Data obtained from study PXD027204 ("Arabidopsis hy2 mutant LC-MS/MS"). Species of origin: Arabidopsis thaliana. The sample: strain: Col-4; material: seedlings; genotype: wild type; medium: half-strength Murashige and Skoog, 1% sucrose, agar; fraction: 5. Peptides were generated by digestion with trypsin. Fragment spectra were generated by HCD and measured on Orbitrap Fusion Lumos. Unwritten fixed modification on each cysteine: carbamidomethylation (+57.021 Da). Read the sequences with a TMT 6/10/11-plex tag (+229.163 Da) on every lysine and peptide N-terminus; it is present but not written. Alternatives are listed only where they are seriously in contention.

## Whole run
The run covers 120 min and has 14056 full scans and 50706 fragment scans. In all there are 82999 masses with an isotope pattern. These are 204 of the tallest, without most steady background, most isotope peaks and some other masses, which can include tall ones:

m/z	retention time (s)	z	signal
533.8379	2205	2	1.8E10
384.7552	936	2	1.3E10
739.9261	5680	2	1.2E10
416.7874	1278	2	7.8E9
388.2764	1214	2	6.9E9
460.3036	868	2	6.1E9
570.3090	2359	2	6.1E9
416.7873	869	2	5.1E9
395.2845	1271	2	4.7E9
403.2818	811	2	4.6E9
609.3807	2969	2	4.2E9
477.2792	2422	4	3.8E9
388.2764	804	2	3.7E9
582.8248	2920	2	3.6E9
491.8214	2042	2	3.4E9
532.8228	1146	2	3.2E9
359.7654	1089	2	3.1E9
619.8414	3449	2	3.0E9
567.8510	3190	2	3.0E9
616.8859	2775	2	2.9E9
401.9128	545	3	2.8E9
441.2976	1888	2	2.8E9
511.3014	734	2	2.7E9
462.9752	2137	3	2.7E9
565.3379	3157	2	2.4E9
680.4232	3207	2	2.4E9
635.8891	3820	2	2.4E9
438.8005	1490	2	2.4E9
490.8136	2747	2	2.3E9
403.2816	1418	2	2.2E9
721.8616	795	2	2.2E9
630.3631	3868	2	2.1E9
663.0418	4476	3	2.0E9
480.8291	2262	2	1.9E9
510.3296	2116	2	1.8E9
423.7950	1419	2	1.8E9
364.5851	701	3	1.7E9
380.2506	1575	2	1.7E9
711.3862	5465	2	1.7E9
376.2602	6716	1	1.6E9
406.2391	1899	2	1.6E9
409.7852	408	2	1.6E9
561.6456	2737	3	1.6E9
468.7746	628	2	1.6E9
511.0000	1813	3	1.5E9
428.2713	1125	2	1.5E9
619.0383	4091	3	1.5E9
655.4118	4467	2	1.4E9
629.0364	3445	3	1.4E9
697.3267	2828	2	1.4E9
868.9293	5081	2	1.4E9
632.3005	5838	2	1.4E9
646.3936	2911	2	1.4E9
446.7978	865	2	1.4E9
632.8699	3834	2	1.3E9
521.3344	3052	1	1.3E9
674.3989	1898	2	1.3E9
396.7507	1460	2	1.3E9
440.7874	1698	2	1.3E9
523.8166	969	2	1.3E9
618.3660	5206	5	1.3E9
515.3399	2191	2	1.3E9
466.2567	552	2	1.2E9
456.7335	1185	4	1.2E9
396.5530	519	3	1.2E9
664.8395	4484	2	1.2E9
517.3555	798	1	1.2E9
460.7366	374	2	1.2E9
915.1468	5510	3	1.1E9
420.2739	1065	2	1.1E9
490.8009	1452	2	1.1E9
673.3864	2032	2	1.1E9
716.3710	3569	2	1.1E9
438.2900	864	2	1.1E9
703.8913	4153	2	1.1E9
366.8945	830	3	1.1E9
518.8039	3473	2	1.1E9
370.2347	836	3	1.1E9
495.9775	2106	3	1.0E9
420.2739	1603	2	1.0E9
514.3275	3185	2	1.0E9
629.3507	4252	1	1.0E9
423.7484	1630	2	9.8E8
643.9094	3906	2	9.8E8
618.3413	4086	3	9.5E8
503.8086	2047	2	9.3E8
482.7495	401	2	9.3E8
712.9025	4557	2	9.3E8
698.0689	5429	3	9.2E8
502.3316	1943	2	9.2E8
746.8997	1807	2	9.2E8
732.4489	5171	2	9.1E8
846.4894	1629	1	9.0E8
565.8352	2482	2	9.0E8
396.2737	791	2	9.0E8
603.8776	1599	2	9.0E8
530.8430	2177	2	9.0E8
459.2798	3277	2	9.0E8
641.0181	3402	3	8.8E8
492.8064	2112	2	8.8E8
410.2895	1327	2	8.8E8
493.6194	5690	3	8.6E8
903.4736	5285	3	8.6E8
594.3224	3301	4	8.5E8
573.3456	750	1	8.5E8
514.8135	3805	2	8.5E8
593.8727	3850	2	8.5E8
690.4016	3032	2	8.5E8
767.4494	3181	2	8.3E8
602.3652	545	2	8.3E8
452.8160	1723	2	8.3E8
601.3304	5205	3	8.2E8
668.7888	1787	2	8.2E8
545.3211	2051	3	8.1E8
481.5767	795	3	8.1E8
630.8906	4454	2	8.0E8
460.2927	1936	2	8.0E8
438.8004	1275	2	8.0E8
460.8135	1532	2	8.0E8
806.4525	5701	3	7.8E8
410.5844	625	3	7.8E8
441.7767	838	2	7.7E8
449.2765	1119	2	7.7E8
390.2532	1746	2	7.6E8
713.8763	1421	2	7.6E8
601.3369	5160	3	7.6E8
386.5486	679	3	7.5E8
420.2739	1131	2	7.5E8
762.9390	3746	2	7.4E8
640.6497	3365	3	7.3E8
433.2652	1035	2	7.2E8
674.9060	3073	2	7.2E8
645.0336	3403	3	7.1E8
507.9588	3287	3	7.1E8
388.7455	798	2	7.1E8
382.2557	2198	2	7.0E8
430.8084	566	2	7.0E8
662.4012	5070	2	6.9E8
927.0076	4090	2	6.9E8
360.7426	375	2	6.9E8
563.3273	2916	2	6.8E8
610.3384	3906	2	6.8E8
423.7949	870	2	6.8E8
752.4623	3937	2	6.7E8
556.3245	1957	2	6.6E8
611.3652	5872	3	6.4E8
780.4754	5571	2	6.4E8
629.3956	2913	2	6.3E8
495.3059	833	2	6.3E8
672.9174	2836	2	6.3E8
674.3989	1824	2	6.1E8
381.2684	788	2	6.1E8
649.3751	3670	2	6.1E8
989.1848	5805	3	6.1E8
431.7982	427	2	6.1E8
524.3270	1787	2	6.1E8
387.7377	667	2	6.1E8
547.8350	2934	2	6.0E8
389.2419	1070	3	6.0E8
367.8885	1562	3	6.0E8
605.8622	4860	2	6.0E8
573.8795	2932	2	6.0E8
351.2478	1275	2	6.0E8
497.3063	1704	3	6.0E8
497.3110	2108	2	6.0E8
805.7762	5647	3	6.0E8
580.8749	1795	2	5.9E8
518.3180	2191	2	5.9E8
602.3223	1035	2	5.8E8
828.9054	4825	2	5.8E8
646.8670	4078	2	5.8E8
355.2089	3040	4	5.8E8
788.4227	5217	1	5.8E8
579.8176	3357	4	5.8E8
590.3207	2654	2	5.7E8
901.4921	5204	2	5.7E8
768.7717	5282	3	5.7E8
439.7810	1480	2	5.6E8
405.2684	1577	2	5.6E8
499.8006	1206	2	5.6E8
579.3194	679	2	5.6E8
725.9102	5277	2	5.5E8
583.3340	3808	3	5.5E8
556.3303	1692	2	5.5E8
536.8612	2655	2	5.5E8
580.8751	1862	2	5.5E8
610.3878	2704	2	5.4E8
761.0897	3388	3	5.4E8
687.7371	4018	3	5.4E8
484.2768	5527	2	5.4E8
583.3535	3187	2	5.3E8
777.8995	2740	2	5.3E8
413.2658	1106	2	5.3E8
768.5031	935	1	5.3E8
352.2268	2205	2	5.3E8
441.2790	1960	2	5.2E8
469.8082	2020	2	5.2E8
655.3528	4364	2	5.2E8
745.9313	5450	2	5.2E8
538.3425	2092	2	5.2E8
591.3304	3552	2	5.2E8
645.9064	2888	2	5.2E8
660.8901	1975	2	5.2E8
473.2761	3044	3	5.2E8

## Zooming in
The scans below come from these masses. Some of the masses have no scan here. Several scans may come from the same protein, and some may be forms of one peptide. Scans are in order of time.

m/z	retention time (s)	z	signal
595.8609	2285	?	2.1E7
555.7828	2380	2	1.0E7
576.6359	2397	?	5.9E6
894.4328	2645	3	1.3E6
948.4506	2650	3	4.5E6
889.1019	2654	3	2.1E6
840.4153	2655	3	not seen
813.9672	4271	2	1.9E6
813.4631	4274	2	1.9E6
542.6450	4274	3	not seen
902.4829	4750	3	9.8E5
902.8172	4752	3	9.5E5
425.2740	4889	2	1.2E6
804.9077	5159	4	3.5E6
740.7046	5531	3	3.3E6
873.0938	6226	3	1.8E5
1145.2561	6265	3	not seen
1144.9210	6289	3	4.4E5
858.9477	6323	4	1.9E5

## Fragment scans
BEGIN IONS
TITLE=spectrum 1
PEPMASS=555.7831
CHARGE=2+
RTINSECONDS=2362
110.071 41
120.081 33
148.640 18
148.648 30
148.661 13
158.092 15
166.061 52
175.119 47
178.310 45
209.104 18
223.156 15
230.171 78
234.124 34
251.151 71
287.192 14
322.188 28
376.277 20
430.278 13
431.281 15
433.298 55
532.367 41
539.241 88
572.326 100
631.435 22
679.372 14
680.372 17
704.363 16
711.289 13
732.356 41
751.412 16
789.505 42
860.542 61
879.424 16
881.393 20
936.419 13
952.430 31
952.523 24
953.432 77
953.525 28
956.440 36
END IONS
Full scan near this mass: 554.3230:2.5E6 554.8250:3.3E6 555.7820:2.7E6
Best candidate: GIGDCFGR
Posterior probability: 0.99
Protein: ADP,ATP carrier protein 1, mitochondrial (AAC1, P31167)
Peak assignments:
572.326  b4
539.241  y4
230.171  tag ion
175.119  y1
732.356  b5
120.081  imm. F
704.363  a5
879.424  b6
158.092  y1-NH3
287.192  b1
711.289  y6

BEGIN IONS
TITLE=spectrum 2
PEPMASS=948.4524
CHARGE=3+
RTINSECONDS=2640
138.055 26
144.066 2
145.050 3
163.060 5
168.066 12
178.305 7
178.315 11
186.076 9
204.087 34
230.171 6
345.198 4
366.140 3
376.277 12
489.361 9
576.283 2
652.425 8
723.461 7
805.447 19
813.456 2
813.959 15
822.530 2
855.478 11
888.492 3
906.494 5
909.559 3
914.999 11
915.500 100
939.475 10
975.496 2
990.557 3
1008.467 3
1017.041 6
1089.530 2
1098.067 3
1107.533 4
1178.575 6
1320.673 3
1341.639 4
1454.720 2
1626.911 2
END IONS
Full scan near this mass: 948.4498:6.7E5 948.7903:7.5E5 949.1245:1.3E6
Best candidate: DAN(+1216.42)TSSVAYIK
Posterior probability: 0.90
Protein: EP1-like glycoprotein 2 (At1g78830, Q9ZVA2) (or a close relative)
Peak assignments:
915.500  Y1++
204.087  HexNAc oxonium
138.055  HexNAc fragment oxonium
813.959  Y0++
376.277  y1
168.066  HexNAc-2H2O oxonium
489.361  y2
186.076  HexNAc-H2O oxonium
652.425  y3
723.461  y4
1017.041  Y2++
230.171  tag ion
345.198  b1
366.140  HexHexNAc oxonium
1098.067  Y3++
909.559  y6
822.530  y5
1626.911  Y0
144.066  HexNAc fragment oxonium
975.496  b8

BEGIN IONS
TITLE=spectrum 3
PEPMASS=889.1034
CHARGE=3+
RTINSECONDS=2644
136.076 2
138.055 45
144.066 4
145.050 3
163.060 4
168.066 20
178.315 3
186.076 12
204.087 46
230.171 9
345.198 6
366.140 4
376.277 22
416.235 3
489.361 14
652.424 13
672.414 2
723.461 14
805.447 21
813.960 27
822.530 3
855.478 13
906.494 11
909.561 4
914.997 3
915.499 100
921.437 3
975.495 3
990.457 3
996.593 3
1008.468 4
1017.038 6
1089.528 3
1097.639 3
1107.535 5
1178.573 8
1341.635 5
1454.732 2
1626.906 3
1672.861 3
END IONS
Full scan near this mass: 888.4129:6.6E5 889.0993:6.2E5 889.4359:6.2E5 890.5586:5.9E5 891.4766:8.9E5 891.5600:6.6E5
Best candidate: DAN(+1038.38)TSSVAYIK
Posterior probability: 0.90
Protein: EP1-like glycoprotein 2 (At1g78830, Q9ZVA2) (or a close relative)
Peak assignments:
915.499  Y1++
204.087  HexNAc oxonium
138.055  HexNAc fragment oxonium
813.960  Y0++
376.277  y1
168.066  HexNAc-2H2O oxonium
489.361  y2
723.461  y4
652.424  y3
186.076  HexNAc-H2O oxonium
230.171  tag ion
1017.038  Y2++
345.198  b1
366.140  HexHexNAc oxonium
144.066  HexNAc fragment oxonium
909.561  y6
1626.906  Y0
996.593  y7
822.530  y5
416.235  b2
975.495  b8
1097.639  y8
136.076  imm. Y

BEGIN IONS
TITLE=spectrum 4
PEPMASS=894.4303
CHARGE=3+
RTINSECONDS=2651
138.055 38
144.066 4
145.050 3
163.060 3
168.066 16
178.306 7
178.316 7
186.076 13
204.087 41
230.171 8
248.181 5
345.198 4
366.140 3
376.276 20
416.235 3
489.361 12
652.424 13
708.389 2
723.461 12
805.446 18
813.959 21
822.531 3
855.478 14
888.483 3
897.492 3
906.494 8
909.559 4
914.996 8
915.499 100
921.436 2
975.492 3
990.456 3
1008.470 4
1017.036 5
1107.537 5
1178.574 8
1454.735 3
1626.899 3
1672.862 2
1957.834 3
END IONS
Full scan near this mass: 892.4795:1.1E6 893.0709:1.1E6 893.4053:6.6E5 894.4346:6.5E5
Best candidate: DAN(+1054.37)TSSVAYIK
Posterior probability: 0.90
Protein: EP1-like glycoprotein 2 (At1g78830, Q9ZVA2) (or a close relative)
Peak assignments:
915.499  Y1++
204.087  HexNAc oxonium
138.055  HexNAc fragment oxonium
813.959  Y0++
376.276  y1
168.066  HexNAc-2H2O oxonium
652.424  y3
186.076  HexNAc-H2O oxonium
723.461  y4
489.361  y2
230.171  tag ion
1017.036  Y2++
345.198  b1
909.559  y6
144.066  HexNAc fragment oxonium
822.531  y5
366.140  HexHexNAc oxonium
1626.899  Y0
975.492  b8
416.235  b2

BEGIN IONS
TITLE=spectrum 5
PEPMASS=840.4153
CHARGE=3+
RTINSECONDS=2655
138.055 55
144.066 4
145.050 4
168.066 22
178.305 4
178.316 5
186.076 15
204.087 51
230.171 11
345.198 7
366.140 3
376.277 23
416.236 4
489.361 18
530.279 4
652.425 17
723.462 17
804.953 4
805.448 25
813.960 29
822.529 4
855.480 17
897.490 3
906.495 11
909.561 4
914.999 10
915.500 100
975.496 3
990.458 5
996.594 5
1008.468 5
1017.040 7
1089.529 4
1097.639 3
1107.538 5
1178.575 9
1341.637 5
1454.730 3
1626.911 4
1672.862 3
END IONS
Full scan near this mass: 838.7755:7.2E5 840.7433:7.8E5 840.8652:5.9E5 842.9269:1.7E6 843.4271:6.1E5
Best candidate: DAN(+892.32)TSSVAYIK
Posterior probability: 0.90
Protein: EP1-like glycoprotein 2 (At1g78830, Q9ZVA2) (or a close relative)
Peak assignments:
915.500  Y1++
138.055  HexNAc fragment oxonium
204.087  HexNAc oxonium
813.960  Y0++
376.277  y1
168.066  HexNAc-2H2O oxonium
489.361  y2
723.462  y4
652.425  y3
186.076  HexNAc-H2O oxonium
230.171  tag ion
345.198  b1
1017.040  Y2++
996.594  y7
144.066  HexNAc fragment oxonium
909.561  y6
1626.911  Y0
822.529  y5
530.279  b3
416.236  b2
366.140  HexHexNAc oxonium
975.496  b8
1097.639  y8

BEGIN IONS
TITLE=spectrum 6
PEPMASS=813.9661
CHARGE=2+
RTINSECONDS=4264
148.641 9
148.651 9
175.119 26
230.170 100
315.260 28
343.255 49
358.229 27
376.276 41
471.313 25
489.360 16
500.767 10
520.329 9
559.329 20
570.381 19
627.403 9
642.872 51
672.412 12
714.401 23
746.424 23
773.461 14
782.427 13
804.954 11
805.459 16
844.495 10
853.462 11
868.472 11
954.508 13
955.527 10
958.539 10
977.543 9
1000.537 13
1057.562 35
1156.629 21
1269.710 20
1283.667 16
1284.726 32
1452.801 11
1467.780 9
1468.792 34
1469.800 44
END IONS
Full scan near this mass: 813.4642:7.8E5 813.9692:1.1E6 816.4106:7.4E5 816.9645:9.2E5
Best candidate: LSELTANYEK as its M+1 isotope
Posterior probability: 0.99
Protein: Protein ROOT HAIR DEFECTIVE 3 homolog 2 (At5g45160, Q9FKE9)
Peak assignments:
230.170  tag ion
343.255  b1
376.276  y1
315.260  a1
559.329  b3
805.459  precursor-NH3++ 13C
1283.667  y9
773.461  b5
782.427  y4
954.508  y6
672.412  b4
853.462  y5
804.954  precursor-NH3++
958.539  b7
844.495  b6

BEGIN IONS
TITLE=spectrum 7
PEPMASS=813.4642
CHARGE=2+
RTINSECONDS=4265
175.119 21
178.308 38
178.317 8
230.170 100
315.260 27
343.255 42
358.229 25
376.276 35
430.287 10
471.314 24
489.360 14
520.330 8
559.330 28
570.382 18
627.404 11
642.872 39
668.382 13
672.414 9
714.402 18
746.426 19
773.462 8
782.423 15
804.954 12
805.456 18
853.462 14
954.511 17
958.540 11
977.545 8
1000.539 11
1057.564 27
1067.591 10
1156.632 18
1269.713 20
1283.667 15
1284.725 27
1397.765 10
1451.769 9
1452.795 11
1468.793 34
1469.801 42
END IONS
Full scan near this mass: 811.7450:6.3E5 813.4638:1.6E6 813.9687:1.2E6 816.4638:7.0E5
Best candidate: LSELTANYEK
Posterior probability: 0.99
Protein: Protein ROOT HAIR DEFECTIVE 3 homolog 2 (At5g45160, Q9FKE9)
Peak assignments:
230.170  tag ion
343.255  b1
376.276  y1
559.330  b3
315.260  a1
805.456  precursor-NH3++ 13C
954.511  y6
782.423  y4
1283.667  y9
853.462  y5
668.382  y3
804.954  precursor-NH3++
958.540  b7
1067.591  y7
430.287  b2
672.414  b4
773.462  b5

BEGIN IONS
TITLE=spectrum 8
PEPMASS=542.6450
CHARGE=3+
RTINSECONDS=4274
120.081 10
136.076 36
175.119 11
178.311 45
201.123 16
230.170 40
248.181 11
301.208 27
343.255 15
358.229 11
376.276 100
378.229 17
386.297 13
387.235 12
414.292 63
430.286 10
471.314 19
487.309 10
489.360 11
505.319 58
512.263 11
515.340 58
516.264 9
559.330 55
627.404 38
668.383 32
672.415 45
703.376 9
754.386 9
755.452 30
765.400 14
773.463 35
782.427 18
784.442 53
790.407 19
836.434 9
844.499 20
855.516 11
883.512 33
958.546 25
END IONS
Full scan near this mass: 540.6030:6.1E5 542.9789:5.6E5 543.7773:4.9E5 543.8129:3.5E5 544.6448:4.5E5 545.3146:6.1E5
The same neutral mass as scan 7, in a different charge state and at about the same time. The peaks in common include scan 7's b2, b3, b4, b5, b7, y1, y3 and y4.
Best candidate: LSELTANYEK
Posterior probability: 0.99
Protein: Protein ROOT HAIR DEFECTIVE 3 homolog 2 (At5g45160, Q9FKE9)
Peak assignments:
376.276  y1
505.319  y2
559.330  b3
672.415  b4
230.170  tag ion
136.076  imm. Y
773.463  b5
668.383  y3
755.452  b5-H2O
958.546  b7
844.499  b6
782.427  y4
343.255  b1
765.400  y4-NH3
487.309  y2-H2O
430.286  b2
836.434  y5-NH3

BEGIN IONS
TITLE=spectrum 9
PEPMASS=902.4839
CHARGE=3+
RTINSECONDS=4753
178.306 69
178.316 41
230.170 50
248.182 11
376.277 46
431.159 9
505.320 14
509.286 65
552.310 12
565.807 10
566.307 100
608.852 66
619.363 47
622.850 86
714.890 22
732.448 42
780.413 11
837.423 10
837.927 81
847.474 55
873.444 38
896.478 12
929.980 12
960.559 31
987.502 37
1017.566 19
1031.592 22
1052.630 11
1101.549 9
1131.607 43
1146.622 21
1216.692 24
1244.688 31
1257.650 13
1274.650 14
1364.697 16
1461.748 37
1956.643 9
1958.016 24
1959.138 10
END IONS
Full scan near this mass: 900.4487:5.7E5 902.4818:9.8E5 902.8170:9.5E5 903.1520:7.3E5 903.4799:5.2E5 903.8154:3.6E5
Best candidate: GKEEDNLPSMDALDINEK
Posterior probability: 0.99
Protein: Autophagy-related protein 3 (ATG3, Q0WWQ1)
Peak assignments:
566.307  b6++
622.850  b7++
837.927  b11++
509.286  b5++
847.474  y5
230.170  tag ion
619.363  y3
376.277  y1
1131.607  b6
732.448  y4
873.444  b12++
987.502  b14++
1461.748  y11
960.559  y6
1244.688  b7
1216.692  a7
1031.592  y7
714.890  b9++
1146.622  y8
1017.566  b5
1364.697  y10
505.320  y2
896.478  precursor-H2O+++
929.980  b13++
780.413  b10++
431.159  internal-PSMD

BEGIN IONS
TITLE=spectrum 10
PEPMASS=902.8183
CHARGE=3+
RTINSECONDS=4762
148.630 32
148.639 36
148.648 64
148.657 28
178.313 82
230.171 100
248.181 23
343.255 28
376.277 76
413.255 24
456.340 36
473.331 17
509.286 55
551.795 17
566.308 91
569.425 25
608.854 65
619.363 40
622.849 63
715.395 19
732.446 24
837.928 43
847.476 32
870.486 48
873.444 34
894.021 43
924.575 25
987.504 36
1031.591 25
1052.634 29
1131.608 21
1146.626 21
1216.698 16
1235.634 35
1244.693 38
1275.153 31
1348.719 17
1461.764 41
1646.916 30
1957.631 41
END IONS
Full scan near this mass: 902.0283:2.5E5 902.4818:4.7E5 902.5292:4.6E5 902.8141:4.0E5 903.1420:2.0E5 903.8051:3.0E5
Best candidate: GKEEDNLPSMDALDINEK as its M+1 isotope
Posterior probability: 0.99
Protein: Autophagy-related protein 3 (ATG3, Q0WWQ1)
Peak assignments:
230.171  tag ion
566.308  b6++
376.277  y1
622.849  b7++
509.286  b5++
837.928  b11++
619.363  y3
1244.693  b7
987.504  b14++
873.444  b12++
847.476  y5
1031.591  y7
732.446  y4
1146.626  y8
1131.608  b6
1216.698  a7

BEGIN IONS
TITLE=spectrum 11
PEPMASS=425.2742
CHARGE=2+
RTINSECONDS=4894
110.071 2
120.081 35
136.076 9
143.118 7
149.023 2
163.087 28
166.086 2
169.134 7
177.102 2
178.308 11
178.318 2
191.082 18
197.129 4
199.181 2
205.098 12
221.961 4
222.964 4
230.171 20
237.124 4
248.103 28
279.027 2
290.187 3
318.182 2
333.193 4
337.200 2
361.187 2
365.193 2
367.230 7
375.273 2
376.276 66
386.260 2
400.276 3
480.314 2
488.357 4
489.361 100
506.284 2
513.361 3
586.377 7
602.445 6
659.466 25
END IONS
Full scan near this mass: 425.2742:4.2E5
Best candidate: unknown

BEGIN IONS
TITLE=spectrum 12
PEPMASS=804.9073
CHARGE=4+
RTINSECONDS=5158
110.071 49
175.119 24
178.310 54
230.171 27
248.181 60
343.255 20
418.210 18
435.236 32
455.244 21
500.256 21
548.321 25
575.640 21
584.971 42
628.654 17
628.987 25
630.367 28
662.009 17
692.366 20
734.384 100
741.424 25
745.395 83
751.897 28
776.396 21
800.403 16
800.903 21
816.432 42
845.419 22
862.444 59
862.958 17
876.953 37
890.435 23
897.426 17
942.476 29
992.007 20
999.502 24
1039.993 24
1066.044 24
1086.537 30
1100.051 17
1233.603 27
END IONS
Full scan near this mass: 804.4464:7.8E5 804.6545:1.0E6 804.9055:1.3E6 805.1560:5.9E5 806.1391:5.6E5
Best candidate: unassigned

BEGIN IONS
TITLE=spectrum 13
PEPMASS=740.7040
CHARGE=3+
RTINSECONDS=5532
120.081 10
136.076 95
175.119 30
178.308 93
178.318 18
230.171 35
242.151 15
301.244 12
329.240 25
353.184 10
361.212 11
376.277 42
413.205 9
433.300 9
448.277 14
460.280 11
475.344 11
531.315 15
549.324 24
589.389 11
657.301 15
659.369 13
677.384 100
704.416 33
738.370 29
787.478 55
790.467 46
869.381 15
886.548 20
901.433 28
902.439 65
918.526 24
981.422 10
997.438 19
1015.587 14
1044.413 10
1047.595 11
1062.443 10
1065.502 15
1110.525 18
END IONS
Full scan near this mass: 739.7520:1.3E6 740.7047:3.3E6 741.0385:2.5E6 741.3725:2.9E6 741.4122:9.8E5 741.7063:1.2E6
Best candidate: FATQLQQLQEM(+15.99)GFYDR
Posterior probability: 0.90
Protein: Ubiquitin domain-containing protein DSK2a (DSK2A, Q9SII9)
Peak assignments:
677.384  b4
136.076  imm. Y
790.467  b5
230.171  tag ion
175.119  y1
549.324  b3
918.526  b6
997.438  y8-CH4SO
1110.525  y9-CH4SO
657.301  y5
531.315  b3-H2O
869.381  y7-CH4SO
448.277  b2
659.369  b4-H2O
120.081  imm. F
1044.413  y8-NH3

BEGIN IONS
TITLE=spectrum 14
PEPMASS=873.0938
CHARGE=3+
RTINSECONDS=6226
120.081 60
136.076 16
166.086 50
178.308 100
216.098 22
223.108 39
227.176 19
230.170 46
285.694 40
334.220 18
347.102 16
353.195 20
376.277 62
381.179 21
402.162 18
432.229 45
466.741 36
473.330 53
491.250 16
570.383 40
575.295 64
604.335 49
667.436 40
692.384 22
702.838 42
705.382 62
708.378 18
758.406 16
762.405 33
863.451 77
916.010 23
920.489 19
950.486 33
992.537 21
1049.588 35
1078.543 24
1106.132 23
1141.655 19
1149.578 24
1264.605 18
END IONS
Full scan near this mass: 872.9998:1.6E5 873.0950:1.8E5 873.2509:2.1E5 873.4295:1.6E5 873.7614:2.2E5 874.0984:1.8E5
Best candidate: NM(+15.99)ITGTSQADCAVLIIDSTTGGF
Posterior probability: 0.99
Protein: Elongation factor 1-alpha 1 (A1, P0DH99)
Peak assignments:
863.451  b6
705.382  b4
120.081  imm. F
166.086  y1
604.335  b3
230.170  tag ion
223.108  y2
762.405  b5
950.486  b7
1078.543  b8
1149.578  b9
216.098  internal-TGG
381.179  y4
1264.605  b10
402.162  internal-SQAD
491.250  b2
347.102  internal-ADC

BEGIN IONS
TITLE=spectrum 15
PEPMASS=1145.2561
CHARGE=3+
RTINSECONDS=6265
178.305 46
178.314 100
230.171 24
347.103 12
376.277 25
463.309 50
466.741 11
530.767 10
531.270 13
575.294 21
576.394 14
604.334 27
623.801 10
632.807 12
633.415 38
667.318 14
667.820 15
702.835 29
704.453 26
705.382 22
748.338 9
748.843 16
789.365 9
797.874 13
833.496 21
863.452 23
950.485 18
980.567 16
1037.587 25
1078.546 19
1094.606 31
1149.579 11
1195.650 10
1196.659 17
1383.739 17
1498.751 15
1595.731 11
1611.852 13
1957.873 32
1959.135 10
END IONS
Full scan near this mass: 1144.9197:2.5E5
Best candidate: NM(+15.99)ITGTSQADCAVLIIDSTTGGFEAGISK as its M+2 isotope
Posterior probability: 0.99
Protein: Elongation factor 1-alpha 1 (A1, P0DH99)
Peak assignments:
463.309  y2
633.415  y4
1094.606  y9
604.334  b3
704.453  y5
376.277  y1
1037.587  y8
230.171  tag ion
863.452  b6
705.382  b4
833.496  y6
1078.546  b8
950.485  b7
1383.739  y12
1196.659  y10 13C
980.567  y7
1498.751  y13
576.394  y3
1611.852  y14
347.103  internal-ADC
1149.579  b9
1195.650  y10

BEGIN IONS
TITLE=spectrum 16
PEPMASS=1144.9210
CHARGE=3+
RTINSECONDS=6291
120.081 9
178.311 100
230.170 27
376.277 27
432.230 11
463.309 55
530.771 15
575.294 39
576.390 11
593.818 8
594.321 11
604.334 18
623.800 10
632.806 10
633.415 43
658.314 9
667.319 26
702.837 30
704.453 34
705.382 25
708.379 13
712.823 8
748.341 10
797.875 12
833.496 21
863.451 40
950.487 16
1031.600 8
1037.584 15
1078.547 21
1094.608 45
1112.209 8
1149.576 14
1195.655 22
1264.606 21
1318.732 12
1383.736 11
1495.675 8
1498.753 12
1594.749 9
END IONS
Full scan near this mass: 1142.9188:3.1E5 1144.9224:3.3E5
Best candidate: NM(+15.99)ITGTSQADCAVLIIDSTTGGFEAGISK as its M+1 isotope
Posterior probability: 0.99
Protein: Elongation factor 1-alpha 1 (A1, P0DH99)
Peak assignments:
463.309  y2
1094.608  y9
633.415  y4
863.451  b6
704.453  y5
376.277  y1
230.170  tag ion
705.382  b4
1195.655  y10
833.496  y6
1078.547  b8
1264.606  b10
604.334  b3
950.487  b7
1037.584  y8
1149.576  b9
1498.753  y13
576.390  y3
1383.736  y12
1594.749  b13
120.081  imm. F
1495.675  b12

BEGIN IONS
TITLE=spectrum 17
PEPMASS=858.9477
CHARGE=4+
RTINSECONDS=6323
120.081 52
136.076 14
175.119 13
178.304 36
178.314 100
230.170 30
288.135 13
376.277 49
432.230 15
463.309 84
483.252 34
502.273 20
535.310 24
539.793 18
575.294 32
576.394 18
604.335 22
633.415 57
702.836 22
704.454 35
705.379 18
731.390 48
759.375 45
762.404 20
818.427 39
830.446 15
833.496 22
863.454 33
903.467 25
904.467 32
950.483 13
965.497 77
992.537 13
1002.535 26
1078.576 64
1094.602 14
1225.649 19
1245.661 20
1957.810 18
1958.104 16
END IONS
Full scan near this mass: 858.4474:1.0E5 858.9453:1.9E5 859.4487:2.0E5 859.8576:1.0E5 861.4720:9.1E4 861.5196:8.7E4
Best candidate: NM(+15.99)ITGTSQADCAVLIIDSTTGGFEAGISK as its M+1 isotope
Posterior probability: 0.90
Protein: Elongation factor 1-alpha 1 (A1, P0DH99)
Peak assignments:
463.309  y2
633.415  y4
120.081  imm. F
376.277  y1
704.454  y5
863.454  b6
230.170  tag ion
604.335  b3
833.496  y6
762.404  b5
705.379  b4
576.394  y3
1094.602  y9
950.483  b7

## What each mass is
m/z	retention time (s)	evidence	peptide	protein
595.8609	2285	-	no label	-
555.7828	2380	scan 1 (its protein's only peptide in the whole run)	GIGDCFGR	AAC1 (rests on one peptide)
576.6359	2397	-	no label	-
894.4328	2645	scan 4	DAN(+1054.37)TSSVAYIK	At1g78830 (or a close relative)
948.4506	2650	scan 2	DAN(+1216.42)TSSVAYIK	At1g78830 (or a close relative)
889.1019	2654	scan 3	DAN(+1038.38)TSSVAYIK	At1g78830 (or a close relative)
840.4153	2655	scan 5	DAN(+892.32)TSSVAYIK	At1g78830 (or a close relative)
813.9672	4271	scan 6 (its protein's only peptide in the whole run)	LSELTANYEK as its M+1 isotope	At5g45160 (rests on one peptide)
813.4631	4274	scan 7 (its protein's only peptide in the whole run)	LSELTANYEK	At5g45160 (rests on one peptide)
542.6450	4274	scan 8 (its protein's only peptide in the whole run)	LSELTANYEK	At5g45160 (rests on one peptide)
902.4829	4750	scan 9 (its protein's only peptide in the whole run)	GKEEDNLPSMDALDINEK	ATG3 (rests on one peptide)
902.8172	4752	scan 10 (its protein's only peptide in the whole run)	GKEEDNLPSMDALDINEK as its M+1 isotope	ATG3 (rests on one peptide)
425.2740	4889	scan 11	no label	-
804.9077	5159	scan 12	no label	-
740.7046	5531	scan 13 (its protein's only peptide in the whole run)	FATQLQQLQEM(+15.99)GFYDR	DSK2A (rests on one peptide)
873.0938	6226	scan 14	NM(+15.99)ITGTSQADCAVLIIDSTTGGF	A1
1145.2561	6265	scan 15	NM(+15.99)ITGTSQADCAVLIIDSTTGGFEAGISK as its M+2 isotope	A1
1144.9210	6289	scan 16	NM(+15.99)ITGTSQADCAVLIIDSTTGGFEAGISK as its M+1 isotope	A1
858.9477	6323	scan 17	NM(+15.99)ITGTSQADCAVLIIDSTTGGFEAGISK as its M+1 isotope	A1

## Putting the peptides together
- Scans 14, 15, 16 and 17: 2 peptides of Elongation factor 1-alpha 1 (A1, P0DH99). These scans cover residues 101-129 of its 449 residues.